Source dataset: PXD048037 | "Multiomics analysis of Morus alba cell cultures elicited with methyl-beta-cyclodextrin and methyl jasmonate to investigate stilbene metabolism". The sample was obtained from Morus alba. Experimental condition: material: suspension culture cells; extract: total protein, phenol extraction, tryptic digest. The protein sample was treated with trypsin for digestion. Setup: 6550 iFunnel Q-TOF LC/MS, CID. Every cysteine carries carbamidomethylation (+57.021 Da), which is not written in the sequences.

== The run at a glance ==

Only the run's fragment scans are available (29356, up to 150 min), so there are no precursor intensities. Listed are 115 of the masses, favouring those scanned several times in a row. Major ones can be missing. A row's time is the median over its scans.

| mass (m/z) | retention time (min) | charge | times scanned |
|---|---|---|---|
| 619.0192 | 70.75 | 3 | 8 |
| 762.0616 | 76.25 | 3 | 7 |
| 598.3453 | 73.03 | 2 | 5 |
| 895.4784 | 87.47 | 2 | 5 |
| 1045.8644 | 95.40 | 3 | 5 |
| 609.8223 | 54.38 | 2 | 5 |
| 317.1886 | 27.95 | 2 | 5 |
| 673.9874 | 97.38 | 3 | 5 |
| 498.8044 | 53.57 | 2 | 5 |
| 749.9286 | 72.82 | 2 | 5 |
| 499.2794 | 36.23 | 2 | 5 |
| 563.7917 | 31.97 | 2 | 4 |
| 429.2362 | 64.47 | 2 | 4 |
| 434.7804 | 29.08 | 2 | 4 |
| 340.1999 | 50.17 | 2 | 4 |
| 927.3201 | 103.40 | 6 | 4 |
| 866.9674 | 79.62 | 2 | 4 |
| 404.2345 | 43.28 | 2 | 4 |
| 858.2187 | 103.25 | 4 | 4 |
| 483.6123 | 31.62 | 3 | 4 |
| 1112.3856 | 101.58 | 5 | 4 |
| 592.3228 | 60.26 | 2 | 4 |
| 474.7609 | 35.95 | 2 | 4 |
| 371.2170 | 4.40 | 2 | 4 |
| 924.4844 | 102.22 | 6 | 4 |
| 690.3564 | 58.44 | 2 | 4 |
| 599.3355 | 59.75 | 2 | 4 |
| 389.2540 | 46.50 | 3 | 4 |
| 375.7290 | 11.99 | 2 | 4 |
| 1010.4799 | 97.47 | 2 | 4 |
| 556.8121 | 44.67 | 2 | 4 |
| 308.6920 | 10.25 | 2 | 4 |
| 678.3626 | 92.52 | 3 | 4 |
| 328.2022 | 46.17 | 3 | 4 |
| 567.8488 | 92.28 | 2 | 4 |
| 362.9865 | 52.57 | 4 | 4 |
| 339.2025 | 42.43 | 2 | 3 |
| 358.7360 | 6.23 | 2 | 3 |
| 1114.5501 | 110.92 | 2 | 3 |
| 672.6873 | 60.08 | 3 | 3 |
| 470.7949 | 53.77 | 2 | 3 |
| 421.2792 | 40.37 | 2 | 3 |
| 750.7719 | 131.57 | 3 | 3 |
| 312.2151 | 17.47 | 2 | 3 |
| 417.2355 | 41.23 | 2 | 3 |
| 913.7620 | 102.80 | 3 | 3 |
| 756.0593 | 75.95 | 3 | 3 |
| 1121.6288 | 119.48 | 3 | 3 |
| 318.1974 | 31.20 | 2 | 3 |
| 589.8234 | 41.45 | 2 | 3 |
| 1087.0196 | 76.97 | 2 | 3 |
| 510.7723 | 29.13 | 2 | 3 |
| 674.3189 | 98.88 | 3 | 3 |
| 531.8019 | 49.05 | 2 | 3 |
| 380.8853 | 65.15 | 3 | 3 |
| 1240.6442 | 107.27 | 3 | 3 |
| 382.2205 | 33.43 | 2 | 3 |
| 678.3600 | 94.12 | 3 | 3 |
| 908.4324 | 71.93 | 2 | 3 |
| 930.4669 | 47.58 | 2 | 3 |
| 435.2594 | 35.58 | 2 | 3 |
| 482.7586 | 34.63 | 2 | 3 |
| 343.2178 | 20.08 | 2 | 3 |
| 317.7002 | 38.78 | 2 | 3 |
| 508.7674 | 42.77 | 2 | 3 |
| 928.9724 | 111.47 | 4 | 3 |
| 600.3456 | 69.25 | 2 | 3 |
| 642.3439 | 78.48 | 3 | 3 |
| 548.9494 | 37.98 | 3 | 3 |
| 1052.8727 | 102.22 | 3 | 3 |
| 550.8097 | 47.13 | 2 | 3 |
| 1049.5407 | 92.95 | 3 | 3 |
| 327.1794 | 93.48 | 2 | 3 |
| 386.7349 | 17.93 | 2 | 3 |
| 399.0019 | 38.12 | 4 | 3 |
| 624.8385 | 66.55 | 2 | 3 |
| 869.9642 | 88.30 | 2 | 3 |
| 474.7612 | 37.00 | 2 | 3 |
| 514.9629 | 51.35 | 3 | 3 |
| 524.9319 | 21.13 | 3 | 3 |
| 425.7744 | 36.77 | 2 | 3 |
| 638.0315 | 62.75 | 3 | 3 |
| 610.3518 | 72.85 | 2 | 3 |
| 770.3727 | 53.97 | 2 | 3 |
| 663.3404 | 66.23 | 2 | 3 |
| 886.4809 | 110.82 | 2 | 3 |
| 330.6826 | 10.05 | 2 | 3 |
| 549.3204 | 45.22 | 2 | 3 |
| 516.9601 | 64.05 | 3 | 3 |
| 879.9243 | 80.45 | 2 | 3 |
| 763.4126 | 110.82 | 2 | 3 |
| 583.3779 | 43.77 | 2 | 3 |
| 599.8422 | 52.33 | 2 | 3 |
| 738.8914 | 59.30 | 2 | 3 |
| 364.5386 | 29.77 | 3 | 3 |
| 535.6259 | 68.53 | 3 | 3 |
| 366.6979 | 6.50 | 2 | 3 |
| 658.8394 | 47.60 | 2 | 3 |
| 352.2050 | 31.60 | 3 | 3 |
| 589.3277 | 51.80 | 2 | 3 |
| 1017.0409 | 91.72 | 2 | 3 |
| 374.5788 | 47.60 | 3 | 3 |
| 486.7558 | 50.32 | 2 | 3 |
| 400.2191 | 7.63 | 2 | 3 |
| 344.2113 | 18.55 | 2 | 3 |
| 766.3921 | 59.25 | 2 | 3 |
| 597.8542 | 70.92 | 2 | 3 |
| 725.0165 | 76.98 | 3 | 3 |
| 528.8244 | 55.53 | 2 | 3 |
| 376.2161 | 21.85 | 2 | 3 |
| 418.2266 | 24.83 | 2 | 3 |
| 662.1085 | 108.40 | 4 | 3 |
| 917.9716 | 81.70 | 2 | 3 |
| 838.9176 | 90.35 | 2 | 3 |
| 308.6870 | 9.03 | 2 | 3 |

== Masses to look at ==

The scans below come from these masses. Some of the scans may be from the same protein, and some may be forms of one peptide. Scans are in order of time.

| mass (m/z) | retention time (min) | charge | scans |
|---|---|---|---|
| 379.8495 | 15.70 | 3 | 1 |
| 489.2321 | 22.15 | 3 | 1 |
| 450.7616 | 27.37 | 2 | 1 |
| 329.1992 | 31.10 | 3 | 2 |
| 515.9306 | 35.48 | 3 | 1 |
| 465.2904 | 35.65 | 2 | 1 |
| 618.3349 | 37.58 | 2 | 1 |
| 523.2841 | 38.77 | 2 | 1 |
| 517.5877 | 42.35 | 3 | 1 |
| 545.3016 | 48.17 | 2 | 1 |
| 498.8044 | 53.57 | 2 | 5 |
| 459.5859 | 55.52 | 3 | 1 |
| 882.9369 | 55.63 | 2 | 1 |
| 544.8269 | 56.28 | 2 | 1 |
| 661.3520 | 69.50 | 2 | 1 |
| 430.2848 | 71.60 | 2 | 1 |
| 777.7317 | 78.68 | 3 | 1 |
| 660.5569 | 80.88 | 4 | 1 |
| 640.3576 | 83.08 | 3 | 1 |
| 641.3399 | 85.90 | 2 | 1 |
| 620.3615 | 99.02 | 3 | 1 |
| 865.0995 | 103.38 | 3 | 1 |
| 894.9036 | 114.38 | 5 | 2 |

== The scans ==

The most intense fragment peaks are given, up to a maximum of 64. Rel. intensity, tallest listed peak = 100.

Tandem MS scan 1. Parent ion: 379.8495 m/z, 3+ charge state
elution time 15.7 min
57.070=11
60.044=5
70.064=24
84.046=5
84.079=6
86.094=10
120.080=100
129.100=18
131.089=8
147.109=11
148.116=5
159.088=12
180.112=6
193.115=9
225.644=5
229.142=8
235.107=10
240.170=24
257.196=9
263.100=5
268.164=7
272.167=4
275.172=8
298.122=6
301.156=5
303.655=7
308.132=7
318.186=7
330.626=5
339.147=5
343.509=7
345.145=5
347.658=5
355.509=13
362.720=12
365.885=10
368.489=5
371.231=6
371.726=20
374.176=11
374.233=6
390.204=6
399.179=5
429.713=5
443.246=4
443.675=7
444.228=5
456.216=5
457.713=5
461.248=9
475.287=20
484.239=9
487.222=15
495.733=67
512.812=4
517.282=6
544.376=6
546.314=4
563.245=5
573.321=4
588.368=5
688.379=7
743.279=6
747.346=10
Leading candidate: FDKDGNQWK [fairly high, 90%]
From: Ran-binding protein 1-b-like protein (L484_007590, W9RUR3, Morus notabilis)
Peak annotations:
84.079: Imm-K-NH3
120.080: Imm-F
235.107: a2
263.100: b2
339.147: b6++
374.176: y6++
429.713: y7-NH3++
444.228: y3-NH3
461.248: y3
487.222: y8-NH3++
495.733: y8++
563.245: b5
747.346: y6

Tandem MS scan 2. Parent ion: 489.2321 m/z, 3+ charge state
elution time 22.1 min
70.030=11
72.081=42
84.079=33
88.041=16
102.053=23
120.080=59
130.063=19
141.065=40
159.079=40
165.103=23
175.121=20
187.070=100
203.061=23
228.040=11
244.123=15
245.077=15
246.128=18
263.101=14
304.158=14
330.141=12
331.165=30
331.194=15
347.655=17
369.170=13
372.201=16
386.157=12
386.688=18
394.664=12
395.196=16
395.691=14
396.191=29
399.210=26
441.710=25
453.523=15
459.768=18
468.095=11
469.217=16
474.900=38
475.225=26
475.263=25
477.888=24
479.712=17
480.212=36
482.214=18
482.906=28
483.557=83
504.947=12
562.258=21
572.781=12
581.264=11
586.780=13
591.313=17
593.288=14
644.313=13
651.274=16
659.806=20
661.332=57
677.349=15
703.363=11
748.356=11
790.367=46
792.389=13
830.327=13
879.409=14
Leading candidate: FDKDGNQWK(+43.01)ER [fairly high, 90%]
From: Ran-binding protein 1-b-like protein (L484_007590, W9RUR3, Morus notabilis)
Peak annotations:
84.079: Imm-K-NH3
102.053: Imm-E
120.080: Imm-F
175.121: y1
263.101: b2
304.158: y2
330.141: b6-H2O++
386.688: y5-NH3++
394.664: b7-NH3++
395.196: y5++
475.263: y3
483.557: p-NH3+++
593.288: y9-H2O++
644.313: y4-NH3
659.806: y10++
661.332: y4

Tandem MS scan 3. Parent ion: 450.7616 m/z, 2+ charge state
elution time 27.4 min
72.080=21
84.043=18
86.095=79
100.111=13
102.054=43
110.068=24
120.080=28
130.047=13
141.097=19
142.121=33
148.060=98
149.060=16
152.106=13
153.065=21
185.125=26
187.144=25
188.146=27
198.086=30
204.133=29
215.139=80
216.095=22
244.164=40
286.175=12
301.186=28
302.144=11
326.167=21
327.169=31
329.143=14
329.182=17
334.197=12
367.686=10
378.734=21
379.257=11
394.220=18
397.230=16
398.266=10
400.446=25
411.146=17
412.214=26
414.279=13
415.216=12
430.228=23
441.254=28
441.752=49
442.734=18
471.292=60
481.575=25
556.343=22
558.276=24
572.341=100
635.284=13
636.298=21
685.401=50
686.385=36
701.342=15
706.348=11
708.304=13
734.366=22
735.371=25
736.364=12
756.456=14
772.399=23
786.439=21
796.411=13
Leading candidate: GSAITGPIGK [high, 99%]
From: 60S ribosomal protein L23 (L484_005704, W9QQ03, Morus notabilis)
Peak annotations:
86.095: Imm-L/I
198.086: b3-H2O
204.133: y2
216.095: b3
286.175: internal AIT
301.186: a4
329.182: b4
378.734: y8++
412.214: b5-H2O
414.279: y4
430.228: b5
441.752: p-H2O++
471.292: y5
572.341: y6
756.456: y8

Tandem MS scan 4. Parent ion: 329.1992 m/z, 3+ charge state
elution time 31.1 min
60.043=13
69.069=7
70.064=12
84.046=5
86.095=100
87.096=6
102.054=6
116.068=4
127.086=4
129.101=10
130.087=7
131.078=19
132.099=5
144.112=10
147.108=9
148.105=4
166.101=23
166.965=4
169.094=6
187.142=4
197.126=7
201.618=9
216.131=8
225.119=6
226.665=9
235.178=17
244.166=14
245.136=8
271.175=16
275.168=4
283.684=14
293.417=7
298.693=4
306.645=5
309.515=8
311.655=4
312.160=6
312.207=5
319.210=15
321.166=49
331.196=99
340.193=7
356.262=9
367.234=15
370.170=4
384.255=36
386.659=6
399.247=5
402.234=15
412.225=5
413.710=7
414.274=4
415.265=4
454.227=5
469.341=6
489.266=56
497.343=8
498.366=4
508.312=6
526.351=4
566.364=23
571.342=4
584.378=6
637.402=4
Leading candidate: unidentified

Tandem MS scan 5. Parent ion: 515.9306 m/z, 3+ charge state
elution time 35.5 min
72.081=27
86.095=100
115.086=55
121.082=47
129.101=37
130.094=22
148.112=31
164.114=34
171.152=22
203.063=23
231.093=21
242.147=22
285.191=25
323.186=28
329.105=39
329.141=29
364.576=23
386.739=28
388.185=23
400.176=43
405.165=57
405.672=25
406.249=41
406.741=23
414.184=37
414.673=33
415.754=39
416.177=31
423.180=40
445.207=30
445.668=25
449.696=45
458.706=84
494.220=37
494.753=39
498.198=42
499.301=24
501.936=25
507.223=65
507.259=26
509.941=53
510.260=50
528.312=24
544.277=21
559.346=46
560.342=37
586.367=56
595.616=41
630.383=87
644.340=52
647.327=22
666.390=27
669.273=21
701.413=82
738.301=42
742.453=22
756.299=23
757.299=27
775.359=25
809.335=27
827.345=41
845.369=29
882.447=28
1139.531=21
Leading candidate: EENKDASAAAGLLEK [fairly high, 90%]
From: Ran-binding protein 1-b-like protein (L484_007590, W9RUR3, Morus notabilis)
Peak annotations:
86.095: Imm-L/I
129.101: y1-H2O
386.739: y8++
414.184: b8-H2O++
414.673: b8-NH3++
423.180: b8++
449.696: b9-H2O++
458.706: b9++
494.220: b10++
510.260: p-NH3+++
559.346: y5
630.383: y6
644.340: y13++
669.273: b6-H2O
701.413: y7
757.299: b7-NH3
827.345: b8-H2O
845.369: b8
1139.531: b12-H2O

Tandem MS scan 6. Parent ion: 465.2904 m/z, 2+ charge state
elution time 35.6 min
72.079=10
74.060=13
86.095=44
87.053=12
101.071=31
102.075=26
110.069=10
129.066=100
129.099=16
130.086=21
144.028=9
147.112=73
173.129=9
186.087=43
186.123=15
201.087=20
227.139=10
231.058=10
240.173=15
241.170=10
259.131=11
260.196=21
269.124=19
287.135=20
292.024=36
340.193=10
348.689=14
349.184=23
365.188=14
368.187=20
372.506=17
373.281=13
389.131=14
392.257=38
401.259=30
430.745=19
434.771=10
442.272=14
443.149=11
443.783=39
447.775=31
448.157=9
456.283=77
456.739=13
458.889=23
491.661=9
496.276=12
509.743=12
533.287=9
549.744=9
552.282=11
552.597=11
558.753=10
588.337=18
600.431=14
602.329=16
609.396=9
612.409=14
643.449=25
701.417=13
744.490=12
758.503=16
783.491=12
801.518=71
Leading candidate: GAGTVK(+43.01)LLK [fairly high, 90%]
From: Ran-binding protein 1-b-like protein (L484_007590, W9RUR3, Morus notabilis)
Peak annotations:
72.079: Imm-V
74.060: Imm-T
86.095: Imm-L/I
101.071: a2
129.066: b2
130.086: y1-NH3
147.112: y1
186.087: b3
260.196: y2
269.124: b4-H2O
287.135: b4
373.281: y3
392.257: y7-H2O++
401.259: y7++
456.283: p-H2O++
643.449: y5
744.490: y6
801.518: y7

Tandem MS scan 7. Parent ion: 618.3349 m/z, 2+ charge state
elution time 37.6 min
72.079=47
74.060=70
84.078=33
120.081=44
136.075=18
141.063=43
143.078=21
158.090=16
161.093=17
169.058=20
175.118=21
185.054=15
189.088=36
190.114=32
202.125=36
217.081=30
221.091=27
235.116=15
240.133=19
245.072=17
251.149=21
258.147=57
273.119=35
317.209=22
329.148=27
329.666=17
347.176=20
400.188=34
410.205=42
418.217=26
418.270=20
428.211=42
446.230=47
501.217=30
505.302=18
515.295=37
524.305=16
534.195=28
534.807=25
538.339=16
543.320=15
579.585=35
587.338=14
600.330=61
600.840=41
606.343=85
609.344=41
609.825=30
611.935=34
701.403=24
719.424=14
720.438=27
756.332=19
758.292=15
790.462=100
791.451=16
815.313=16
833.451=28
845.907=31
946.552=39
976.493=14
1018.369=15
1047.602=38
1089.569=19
Leading candidate: GVTSTAINAFVR [low, 50%]
From: glutamine--tRNA ligase (L484_004468, W9RVG7, Morus notabilis), if the peptide is right
Peak annotations:
72.079: Imm-V
74.060: Imm-T
120.081: Imm-F
158.090: y1-NH3
175.118: y1
240.133: b3-H2O
258.147: b3
428.211: b5-H2O
446.230: b5
606.343: y5
609.344: p-H2O++
609.825: p-NH3++
719.424: y6
790.462: y7

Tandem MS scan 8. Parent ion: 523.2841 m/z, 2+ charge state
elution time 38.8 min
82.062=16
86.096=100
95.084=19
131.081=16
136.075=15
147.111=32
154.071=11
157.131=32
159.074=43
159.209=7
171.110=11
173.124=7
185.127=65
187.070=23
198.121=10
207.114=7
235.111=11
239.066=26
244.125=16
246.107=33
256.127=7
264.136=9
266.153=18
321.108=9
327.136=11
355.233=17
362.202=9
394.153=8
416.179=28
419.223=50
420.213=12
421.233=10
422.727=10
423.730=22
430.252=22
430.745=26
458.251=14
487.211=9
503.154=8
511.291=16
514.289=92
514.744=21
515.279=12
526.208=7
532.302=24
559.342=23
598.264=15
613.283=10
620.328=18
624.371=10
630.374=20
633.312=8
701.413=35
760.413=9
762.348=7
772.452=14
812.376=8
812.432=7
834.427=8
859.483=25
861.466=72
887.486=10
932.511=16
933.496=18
Relative to scan 5, this peptide measures about 500.22 Da lighter. The peaks in common include scan 5's y5, y6 and y7.
Leading candidate: DASAAAGLLEK [fairly high, 90%]
From: Ran-binding protein 1-b-like protein (L484_007590, W9RUR3, Morus notabilis)
Peak annotations:
86.096: Imm-L/I
147.111: y1
159.074: a2
187.070: b2
246.107: a3
355.233: internal AGLL
416.179: b5
430.252: y9++
487.211: b6
559.342: y5
630.374: y6
701.413: y7
772.452: y8
859.483: y9

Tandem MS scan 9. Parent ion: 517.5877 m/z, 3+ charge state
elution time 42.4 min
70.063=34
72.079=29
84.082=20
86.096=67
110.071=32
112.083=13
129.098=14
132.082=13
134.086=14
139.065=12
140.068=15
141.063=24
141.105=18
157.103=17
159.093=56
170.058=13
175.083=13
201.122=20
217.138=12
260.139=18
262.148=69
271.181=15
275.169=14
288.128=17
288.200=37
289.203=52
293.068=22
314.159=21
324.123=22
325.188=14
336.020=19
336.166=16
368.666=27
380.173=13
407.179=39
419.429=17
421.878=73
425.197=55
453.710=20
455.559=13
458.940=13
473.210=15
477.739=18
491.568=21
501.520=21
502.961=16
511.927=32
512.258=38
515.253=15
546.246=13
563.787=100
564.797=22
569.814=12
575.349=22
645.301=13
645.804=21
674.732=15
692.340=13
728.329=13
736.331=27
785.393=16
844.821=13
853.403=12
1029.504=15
Leading candidate: WTHPPFSAHLDSR [high, 99%]
From: Peptidase M20 dimerisation domain-containing protein (L484_002939, W9R3V0, Morus notabilis)
Peak annotations:
70.063: Imm-P
86.096: Imm-L/I
110.071: Imm-H
159.093: Imm-W
260.139: a2
262.148: y2
288.128: b2
314.159: y5++
336.166: internal THP
407.179: b3-H2O
421.878: y11+++
425.197: b3
453.710: b8-H2O++
455.559: y12+++
515.253: y9++
563.787: y10++
645.301: b11++
645.804: b11++ 13C
785.393: y7
853.403: b7
1029.504: y9

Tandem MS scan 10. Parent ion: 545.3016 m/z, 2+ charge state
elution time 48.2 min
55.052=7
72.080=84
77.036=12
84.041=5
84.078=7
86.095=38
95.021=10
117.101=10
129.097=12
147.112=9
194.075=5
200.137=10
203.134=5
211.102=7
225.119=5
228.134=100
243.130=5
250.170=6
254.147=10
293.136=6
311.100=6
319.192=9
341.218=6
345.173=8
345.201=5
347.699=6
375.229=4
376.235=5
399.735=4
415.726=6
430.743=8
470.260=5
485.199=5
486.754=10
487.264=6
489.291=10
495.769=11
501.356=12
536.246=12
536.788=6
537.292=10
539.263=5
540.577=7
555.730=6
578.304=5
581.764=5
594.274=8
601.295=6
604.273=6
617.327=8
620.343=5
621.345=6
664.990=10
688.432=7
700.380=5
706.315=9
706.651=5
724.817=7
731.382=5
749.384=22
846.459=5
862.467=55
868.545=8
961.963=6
Leading candidate: VQLEMLGTAK [high, 99%]
From: Chaperonin CPN60-like 2 (L484_005105, W9SI39, Morus notabilis)
Peak annotations:
72.080: Imm-V
86.095: Imm-L/I
147.112: y1
200.137: a2
228.134: b2
341.218: b3
470.260: b4
495.769: y9++
536.788: p-NH3++
601.295: b5
620.343: y6
749.384: y7
862.467: y8

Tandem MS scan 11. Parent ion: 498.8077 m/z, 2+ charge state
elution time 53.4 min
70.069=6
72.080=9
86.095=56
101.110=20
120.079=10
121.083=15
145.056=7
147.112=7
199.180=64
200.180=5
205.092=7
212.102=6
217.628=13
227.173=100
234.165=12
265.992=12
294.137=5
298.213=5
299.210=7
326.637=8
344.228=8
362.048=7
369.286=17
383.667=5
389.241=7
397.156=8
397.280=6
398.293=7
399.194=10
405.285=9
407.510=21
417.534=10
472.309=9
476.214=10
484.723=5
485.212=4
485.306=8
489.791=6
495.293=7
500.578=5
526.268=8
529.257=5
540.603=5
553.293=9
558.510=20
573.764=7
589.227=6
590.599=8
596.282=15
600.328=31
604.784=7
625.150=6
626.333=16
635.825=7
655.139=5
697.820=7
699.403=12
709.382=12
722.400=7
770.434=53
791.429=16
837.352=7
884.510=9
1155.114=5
Leading candidate: LLAVPNIEK [fairly high, 95%]
From: K Homology domain-containing protein (L484_011867, W9S1W8, Morus notabilis)
Peak annotations:
72.080: Imm-V
86.095: Imm-L/I
147.112: y1
199.180: a2
212.102: internal PN
227.173: b2
298.213: b3
369.286: a4
389.241: y3
397.280: b4
489.791: p-H2O++
600.328: y5
699.403: y6
770.434: y7

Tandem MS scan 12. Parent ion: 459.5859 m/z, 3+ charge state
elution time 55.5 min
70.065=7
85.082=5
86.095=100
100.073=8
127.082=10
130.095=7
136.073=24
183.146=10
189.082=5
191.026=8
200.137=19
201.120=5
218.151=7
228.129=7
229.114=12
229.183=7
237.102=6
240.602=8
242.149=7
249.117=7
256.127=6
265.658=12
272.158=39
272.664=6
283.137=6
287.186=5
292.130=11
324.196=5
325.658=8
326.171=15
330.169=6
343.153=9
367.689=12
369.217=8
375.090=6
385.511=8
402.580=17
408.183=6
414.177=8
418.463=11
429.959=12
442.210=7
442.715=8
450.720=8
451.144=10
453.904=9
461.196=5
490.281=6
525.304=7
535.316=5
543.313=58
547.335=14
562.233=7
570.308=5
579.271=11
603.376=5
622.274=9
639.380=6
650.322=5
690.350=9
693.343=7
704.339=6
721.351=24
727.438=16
Leading candidate: STYQVAALPLDAK [fairly high, 90%]
From: Uncharacterized protein (L484_017847, W9R0G1, Morus notabilis)
Peak annotations:
70.065: Imm-P
86.095: Imm-L/I
136.073: Imm-Y
201.120: y2-NH3
218.151: y2
242.149: internal VAA
272.158: y5++
292.130: internal YQ
326.171: internal PLD
453.904: p-NH3+++
525.304: y5-H2O
543.313: y5
579.271: b5
639.380: y6-NH3
650.322: b6
704.339: b7-NH3
721.351: b7
727.438: y7

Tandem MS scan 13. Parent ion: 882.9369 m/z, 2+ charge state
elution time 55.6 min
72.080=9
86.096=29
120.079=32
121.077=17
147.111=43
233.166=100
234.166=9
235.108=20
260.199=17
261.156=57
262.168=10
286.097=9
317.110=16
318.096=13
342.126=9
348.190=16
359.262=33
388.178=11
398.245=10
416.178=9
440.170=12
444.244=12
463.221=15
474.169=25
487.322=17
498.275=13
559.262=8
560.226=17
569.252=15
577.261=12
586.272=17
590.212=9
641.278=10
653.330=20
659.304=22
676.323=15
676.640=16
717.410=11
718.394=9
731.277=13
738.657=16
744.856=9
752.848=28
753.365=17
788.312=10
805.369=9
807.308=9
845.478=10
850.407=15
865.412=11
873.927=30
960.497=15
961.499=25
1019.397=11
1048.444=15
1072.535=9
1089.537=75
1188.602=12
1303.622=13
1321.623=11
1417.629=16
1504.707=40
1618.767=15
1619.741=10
Leading candidate: FISDNVEDQTEQVLK [high, 99%]
From: Uncharacterized protein (L484_017847, W9R0G1, Morus notabilis)
Peak annotations:
72.080: Imm-V
86.096: Imm-L/I
120.079: Imm-F
147.111: y1
233.166: a2
260.199: y2
261.156: b2
317.110: internal SDN
348.190: b3
359.262: y3
416.178: internal SDNV
463.221: b4
487.322: y4
560.226: b5-NH3
577.261: b5
659.304: b6-NH3
676.323: b6
717.410: y6
752.848: y13++
805.369: b7
845.478: y7
873.927: p-H2O++
960.497: y8
1048.444: b9
1072.535: y9-NH3
1089.537: y9
1188.602: y10
1504.707: y13
1618.767: b14

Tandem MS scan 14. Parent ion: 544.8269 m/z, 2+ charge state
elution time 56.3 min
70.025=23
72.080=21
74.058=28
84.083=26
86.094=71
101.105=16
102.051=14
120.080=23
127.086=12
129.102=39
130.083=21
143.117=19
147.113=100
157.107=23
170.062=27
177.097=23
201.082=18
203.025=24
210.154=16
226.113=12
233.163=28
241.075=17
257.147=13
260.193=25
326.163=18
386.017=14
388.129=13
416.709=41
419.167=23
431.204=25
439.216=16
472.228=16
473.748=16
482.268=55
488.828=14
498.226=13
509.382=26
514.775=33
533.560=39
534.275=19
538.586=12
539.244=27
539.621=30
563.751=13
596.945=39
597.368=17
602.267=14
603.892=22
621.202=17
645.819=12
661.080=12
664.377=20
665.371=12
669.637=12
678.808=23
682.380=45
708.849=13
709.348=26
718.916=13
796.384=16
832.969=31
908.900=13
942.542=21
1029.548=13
Leading candidate: RLPDVTFLK [high, 98%]
From: Thioredoxin H-type (L484_026816, W9SDD7, Morus notabilis)
Peak annotations:
72.080: Imm-V
74.058: Imm-T
86.094: Imm-L/I
120.080: Imm-F
129.102: y1-H2O
130.083: y1-NH3
147.113: y1
260.193: y2
482.268: b4
664.377: b6-H2O
665.371: b6-NH3
682.380: b6
942.542: b8

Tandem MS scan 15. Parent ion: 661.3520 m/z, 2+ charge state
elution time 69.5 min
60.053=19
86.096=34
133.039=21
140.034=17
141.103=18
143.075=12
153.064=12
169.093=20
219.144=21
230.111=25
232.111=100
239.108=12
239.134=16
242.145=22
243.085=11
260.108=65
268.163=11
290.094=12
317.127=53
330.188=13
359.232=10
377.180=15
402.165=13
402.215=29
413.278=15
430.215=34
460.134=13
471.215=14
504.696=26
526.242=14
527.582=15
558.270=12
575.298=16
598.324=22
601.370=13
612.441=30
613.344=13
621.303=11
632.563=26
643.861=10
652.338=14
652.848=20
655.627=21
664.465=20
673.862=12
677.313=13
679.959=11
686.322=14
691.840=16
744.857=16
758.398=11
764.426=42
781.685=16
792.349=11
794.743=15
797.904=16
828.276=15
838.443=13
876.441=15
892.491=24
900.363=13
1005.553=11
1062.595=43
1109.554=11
Leading candidate: CVGLQYLEAIR [high, 99%]
From: Peptidase M20 dimerisation domain-containing protein (L484_002939, W9R3V0, Morus notabilis)
Peak annotations:
86.096: Imm-L/I
232.111: a2
260.108: b2
317.127: b3
402.215: a4
430.215: b4
558.270: b5
601.370: y5
652.338: p-H2O++
652.848: p-NH3++
764.426: y6
892.491: y7
1005.553: y8
1062.595: y9

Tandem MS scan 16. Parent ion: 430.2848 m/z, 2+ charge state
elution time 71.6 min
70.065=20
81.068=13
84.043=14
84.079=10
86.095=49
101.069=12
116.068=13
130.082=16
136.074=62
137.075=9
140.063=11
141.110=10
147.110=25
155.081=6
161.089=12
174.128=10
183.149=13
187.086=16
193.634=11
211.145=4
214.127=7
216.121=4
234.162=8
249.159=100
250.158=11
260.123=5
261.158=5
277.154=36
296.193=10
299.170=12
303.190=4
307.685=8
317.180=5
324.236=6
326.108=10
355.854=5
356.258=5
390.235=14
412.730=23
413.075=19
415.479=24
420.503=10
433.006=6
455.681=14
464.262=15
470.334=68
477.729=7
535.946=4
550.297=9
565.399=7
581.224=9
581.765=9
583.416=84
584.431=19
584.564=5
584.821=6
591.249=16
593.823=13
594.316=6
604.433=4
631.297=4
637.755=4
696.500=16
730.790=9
Leading candidate: YLLPILK [fairly high, 95%]
From: Purple acid phosphatase (L484_019285, W9RRV1, Morus notabilis)
Peak annotations:
70.065: Imm-P
86.095: Imm-L/I
136.074: Imm-Y
137.075: Imm-Y 13C
147.110: y1
183.149: internal LP-CO
211.145: internal LP
249.159: a2
277.154: b2
356.258: y3-NH3
390.235: b3
470.334: y4
583.416: y5
696.500: y6

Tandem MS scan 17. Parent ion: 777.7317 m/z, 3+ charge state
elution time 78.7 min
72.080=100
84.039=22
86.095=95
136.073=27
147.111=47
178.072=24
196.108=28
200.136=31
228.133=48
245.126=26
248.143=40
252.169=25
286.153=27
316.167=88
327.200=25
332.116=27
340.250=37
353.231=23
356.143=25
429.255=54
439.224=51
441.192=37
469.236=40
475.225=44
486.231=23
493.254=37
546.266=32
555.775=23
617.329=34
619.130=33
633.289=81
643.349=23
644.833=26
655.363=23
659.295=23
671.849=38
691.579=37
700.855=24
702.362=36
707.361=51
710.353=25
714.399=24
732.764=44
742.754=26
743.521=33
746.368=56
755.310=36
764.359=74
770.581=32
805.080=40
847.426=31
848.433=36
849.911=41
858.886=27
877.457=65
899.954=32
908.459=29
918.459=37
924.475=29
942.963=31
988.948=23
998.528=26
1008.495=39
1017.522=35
Leading candidate: ALMISTPEEITQVATISANGER [high, 99%]
From: Chaperonin CPN60-like 2 (L484_005105, W9SI39, Morus notabilis)
Peak annotations:
72.080: Imm-V
86.095: Imm-L/I
286.153: y2-H2O
316.167: b3
356.143: internal PEE
429.255: b4
475.225: y4
546.266: y5
617.329: b6
633.289: y6
671.849: y13-NH3++
714.399: b7
746.368: y7
847.426: y8
899.954: y17-NH3++
908.459: y17++
918.459: y9
942.963: y18-H2O++
1017.522: y10

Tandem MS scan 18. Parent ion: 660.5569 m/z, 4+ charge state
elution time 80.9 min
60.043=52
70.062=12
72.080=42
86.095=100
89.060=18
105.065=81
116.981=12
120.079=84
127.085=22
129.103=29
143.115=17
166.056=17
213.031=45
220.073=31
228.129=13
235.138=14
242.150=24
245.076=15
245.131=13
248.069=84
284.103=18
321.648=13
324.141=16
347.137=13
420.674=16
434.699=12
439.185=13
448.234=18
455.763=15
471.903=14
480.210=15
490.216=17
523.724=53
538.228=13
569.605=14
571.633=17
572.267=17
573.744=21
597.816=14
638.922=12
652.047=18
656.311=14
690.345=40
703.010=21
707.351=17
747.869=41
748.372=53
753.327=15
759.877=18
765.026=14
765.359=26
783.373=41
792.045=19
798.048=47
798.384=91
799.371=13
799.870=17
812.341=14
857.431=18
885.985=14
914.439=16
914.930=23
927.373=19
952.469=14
Leading candidate: SCVWHAADFADGELKDELFCIR [fairly high, 90%]
From: Ran-binding protein 1-b-like protein (L484_007590, W9RUR3, Morus notabilis)
Peak annotations:
60.043: a1
72.080: Imm-V
86.095: Imm-L/I
120.079: Imm-F
220.073: a2
245.076: internal DE
248.069: b2
347.137: b3
448.234: y3
656.311: p-NH3++++
690.345: y11++
703.010: y18+++
747.869: y12++
748.372: y12++ 13C
765.026: y19+++
765.359: y19+++ 13C
783.373: y13++
798.048: y20+++
798.384: y20+++ 13C
812.341: b7
914.439: y15++
927.373: b8
952.469: y7

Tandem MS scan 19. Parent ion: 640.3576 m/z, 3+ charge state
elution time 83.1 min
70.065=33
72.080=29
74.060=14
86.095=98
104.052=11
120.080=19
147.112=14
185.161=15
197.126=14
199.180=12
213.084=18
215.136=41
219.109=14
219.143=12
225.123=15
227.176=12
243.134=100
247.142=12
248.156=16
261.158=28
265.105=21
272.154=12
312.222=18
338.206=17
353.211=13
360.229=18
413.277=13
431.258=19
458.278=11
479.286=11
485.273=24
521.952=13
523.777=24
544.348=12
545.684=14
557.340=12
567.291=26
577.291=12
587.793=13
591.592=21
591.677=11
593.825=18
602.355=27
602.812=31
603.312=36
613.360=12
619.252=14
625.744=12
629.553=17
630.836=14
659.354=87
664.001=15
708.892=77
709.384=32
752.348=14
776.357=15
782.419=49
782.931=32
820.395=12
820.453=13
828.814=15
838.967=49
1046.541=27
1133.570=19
Leading candidate: ELLFVLASPEFEAPTKK [high, 99%]
From: Homoserine kinase (L484_013723, W9QLK0, Morus notabilis)
Peak annotations:
70.065: Imm-P
72.080: Imm-V
74.060: y1++
86.095: Imm-L/I
120.080: Imm-F
147.112: y1
199.180: internal LL-CO
215.136: a2
225.123: b2-H2O
227.176: internal LL
243.134: b2
247.142: internal FV
261.158: internal LF
338.206: b3-H2O
360.229: internal LFV
485.273: b4-H2O
521.952: y14+++
523.777: y9++
544.348: y5
567.291: y10++
602.355: b5
602.812: y11++
603.312: y11++ 13C
659.354: y12++
708.892: y13++
782.419: y14++
820.453: y7
838.967: y15++
1046.541: y9
1133.570: y10

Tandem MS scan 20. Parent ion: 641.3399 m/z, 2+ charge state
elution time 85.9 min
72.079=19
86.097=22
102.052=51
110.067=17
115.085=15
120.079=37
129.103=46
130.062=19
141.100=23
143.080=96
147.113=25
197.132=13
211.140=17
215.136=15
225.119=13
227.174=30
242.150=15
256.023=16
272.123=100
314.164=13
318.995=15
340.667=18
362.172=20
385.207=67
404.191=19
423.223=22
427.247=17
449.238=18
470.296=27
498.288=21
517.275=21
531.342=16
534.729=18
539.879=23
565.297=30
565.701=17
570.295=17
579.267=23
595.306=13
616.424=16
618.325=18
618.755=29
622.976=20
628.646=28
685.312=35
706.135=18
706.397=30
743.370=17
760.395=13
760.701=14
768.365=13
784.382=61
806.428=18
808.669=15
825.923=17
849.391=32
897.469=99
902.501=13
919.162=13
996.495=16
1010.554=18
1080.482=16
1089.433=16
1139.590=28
Leading candidate: AAELLVDFFEK [high, 99%]
From: Sucrose synthase (L484_019552, W9S3U8, Morus notabilis)
Peak annotations:
72.079: Imm-V
86.097: Imm-L/I
115.085: a2
120.079: Imm-F
129.103: y1-H2O
143.080: b2
147.113: y1
227.174: internal LL
272.123: b3
362.172: internal VDF
385.207: b4
423.223: y3
449.238: y7++
470.296: a5
498.288: b5
570.295: y4
685.312: y5
784.382: y6
897.469: y7
1010.554: y8
1139.590: y9

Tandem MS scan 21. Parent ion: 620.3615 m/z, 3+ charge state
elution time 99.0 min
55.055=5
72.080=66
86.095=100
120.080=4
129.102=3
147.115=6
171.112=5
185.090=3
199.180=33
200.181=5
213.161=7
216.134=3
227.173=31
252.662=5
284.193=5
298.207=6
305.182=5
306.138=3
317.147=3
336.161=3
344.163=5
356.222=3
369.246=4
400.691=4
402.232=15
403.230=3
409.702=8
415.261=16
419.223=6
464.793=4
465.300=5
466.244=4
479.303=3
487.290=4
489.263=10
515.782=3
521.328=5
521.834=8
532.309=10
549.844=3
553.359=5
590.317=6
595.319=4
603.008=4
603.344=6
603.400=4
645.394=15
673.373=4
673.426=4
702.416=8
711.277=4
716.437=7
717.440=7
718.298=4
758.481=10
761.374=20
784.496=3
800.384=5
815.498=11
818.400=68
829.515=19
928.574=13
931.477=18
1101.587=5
Leading candidate: unidentified

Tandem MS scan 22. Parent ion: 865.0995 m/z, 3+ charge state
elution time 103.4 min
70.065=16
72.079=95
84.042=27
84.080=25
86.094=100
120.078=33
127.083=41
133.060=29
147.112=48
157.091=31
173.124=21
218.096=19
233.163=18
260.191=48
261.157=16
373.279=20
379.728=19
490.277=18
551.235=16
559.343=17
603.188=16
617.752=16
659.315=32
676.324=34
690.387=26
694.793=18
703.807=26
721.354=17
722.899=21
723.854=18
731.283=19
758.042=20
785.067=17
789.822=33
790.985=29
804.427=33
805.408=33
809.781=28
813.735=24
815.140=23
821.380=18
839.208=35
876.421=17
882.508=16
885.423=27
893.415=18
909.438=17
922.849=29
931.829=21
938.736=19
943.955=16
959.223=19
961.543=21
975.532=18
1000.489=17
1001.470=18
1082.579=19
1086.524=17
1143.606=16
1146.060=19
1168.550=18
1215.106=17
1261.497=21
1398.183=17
Leading candidate: FISDNVEDQTEQVLK(+43.01)NMGEILK [low, 40%]
From: Uncharacterized protein (L484_017847, W9R0G1, Morus notabilis), if the peptide is right
Peak annotations:
72.079: Imm-V
84.080: Imm-K-NH3
86.094: Imm-L/I
147.112: y1
233.163: a2
261.157: b2
373.279: y3
559.343: y5
659.315: b6-NH3
676.324: b6
690.387: y6
722.899: y12++
804.427: y7
943.955: b16-NH3++
975.532: y8
1000.489: y17-NH3++
1215.106: b21-H2O++
1261.497: b11-NH3

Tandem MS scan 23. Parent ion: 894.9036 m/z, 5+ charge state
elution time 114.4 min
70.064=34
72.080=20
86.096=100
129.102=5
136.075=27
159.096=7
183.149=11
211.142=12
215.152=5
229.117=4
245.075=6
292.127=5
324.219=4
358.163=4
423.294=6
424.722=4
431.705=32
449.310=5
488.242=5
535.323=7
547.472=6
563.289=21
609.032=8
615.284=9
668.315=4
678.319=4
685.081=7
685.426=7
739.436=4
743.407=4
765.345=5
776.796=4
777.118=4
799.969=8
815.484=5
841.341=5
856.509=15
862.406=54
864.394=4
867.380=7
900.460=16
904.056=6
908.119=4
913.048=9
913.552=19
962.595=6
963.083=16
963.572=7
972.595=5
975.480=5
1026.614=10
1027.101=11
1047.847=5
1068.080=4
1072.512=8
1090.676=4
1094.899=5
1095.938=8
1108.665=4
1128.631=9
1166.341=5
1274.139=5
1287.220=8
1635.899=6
Leading candidate: no confident match

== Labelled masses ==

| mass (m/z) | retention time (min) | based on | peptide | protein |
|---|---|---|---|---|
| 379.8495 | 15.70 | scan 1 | FDKDGNQWK | Ran-binding protein 1-b-like protein (W9RUR3) |
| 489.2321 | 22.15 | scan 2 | FDKDGNQWK(+43.01)ER | Ran-binding protein 1-b-like protein (W9RUR3) |
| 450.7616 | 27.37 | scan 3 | GSAITGPIGK | 60S ribosomal protein L23 (W9QQ03) |
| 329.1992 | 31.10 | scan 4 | unknown | - |
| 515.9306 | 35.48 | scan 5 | EENKDASAAAGLLEK | Ran-binding protein 1-b-like protein (W9RUR3) |
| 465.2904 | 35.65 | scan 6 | GAGTVK(+43.01)LLK | Ran-binding protein 1-b-like protein (W9RUR3) |
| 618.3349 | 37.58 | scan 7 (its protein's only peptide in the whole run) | GVTSTAINAFVR (uncertain) | glutamine--tRNA ligase (W9RVG7), if the peptide is right (rests on one peptide) |
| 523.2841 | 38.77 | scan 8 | DASAAAGLLEK | Ran-binding protein 1-b-like protein (W9RUR3) |
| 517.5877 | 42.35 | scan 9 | WTHPPFSAHLDSR | Peptidase M20 dimerisation domain-containing protein (W9R3V0) |
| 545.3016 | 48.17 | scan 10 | VQLEMLGTAK | Chaperonin CPN60-like 2 (W9SI39) |
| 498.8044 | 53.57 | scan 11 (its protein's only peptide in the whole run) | LLAVPNIEK | K Homology domain-containing protein (W9S1W8) (rests on one peptide) |
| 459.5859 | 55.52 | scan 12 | STYQVAALPLDAK | Uncharacterized protein (W9R0G1) |
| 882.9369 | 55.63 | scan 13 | FISDNVEDQTEQVLK | Uncharacterized protein (W9R0G1) |
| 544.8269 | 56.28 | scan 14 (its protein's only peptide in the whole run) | RLPDVTFLK | Thioredoxin H-type (W9SDD7) (rests on one peptide) |
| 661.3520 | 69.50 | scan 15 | CVGLQYLEAIR | Peptidase M20 dimerisation domain-containing protein (W9R3V0) |
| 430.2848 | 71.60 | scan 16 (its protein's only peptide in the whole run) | YLLPILK | Purple acid phosphatase (W9RRV1) (rests on one peptide) |
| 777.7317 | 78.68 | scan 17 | ALMISTPEEITQVATISANGER | Chaperonin CPN60-like 2 (W9SI39) |
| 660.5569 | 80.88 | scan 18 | SCVWHAADFADGELKDELFCIR | Ran-binding protein 1-b-like protein (W9RUR3) |
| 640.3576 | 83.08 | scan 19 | ELLFVLASPEFEAPTKK | Homoserine kinase (W9QLK0) |
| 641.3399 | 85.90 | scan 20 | AAELLVDFFEK | Sucrose synthase (W9S3U8) |
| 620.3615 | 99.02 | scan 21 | unknown | - |
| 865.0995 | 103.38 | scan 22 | FISDNVEDQTEQVLK(+43.01)NMGEILK (only a guess) | Uncharacterized protein (W9R0G1), if the peptide is right |
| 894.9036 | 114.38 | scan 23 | unknown | - |

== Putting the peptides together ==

- Scans 1, 2, 5, 6, 8 and 18: 6 peptides of Ran-binding protein 1-b-like protein (L484_007590, W9RUR3, Morus notabilis). These scans cover residues 57-76, 116-137 and 162-176 of its 222 residues.
- Scans 9 and 15: 2 peptides of Peptidase M20 dimerisation domain-containing protein (L484_002939, W9R3V0, Morus notabilis). These scans cover residues 115-127 and 140-150 of its 469 residues.
- Scans 10 and 17: 2 peptides of Chaperonin CPN60-like 2 (L484_005105, W9SI39, Morus notabilis). These scans cover residues 120-141 and 297-306 of its 528 residues.
- Scans 12 and 13: 2 peptides of Uncharacterized protein (L484_017847, W9R0G1, Morus notabilis). These scans cover residues 104-118 and 166-178 of its 187 residues. Scan 22 may belong here too.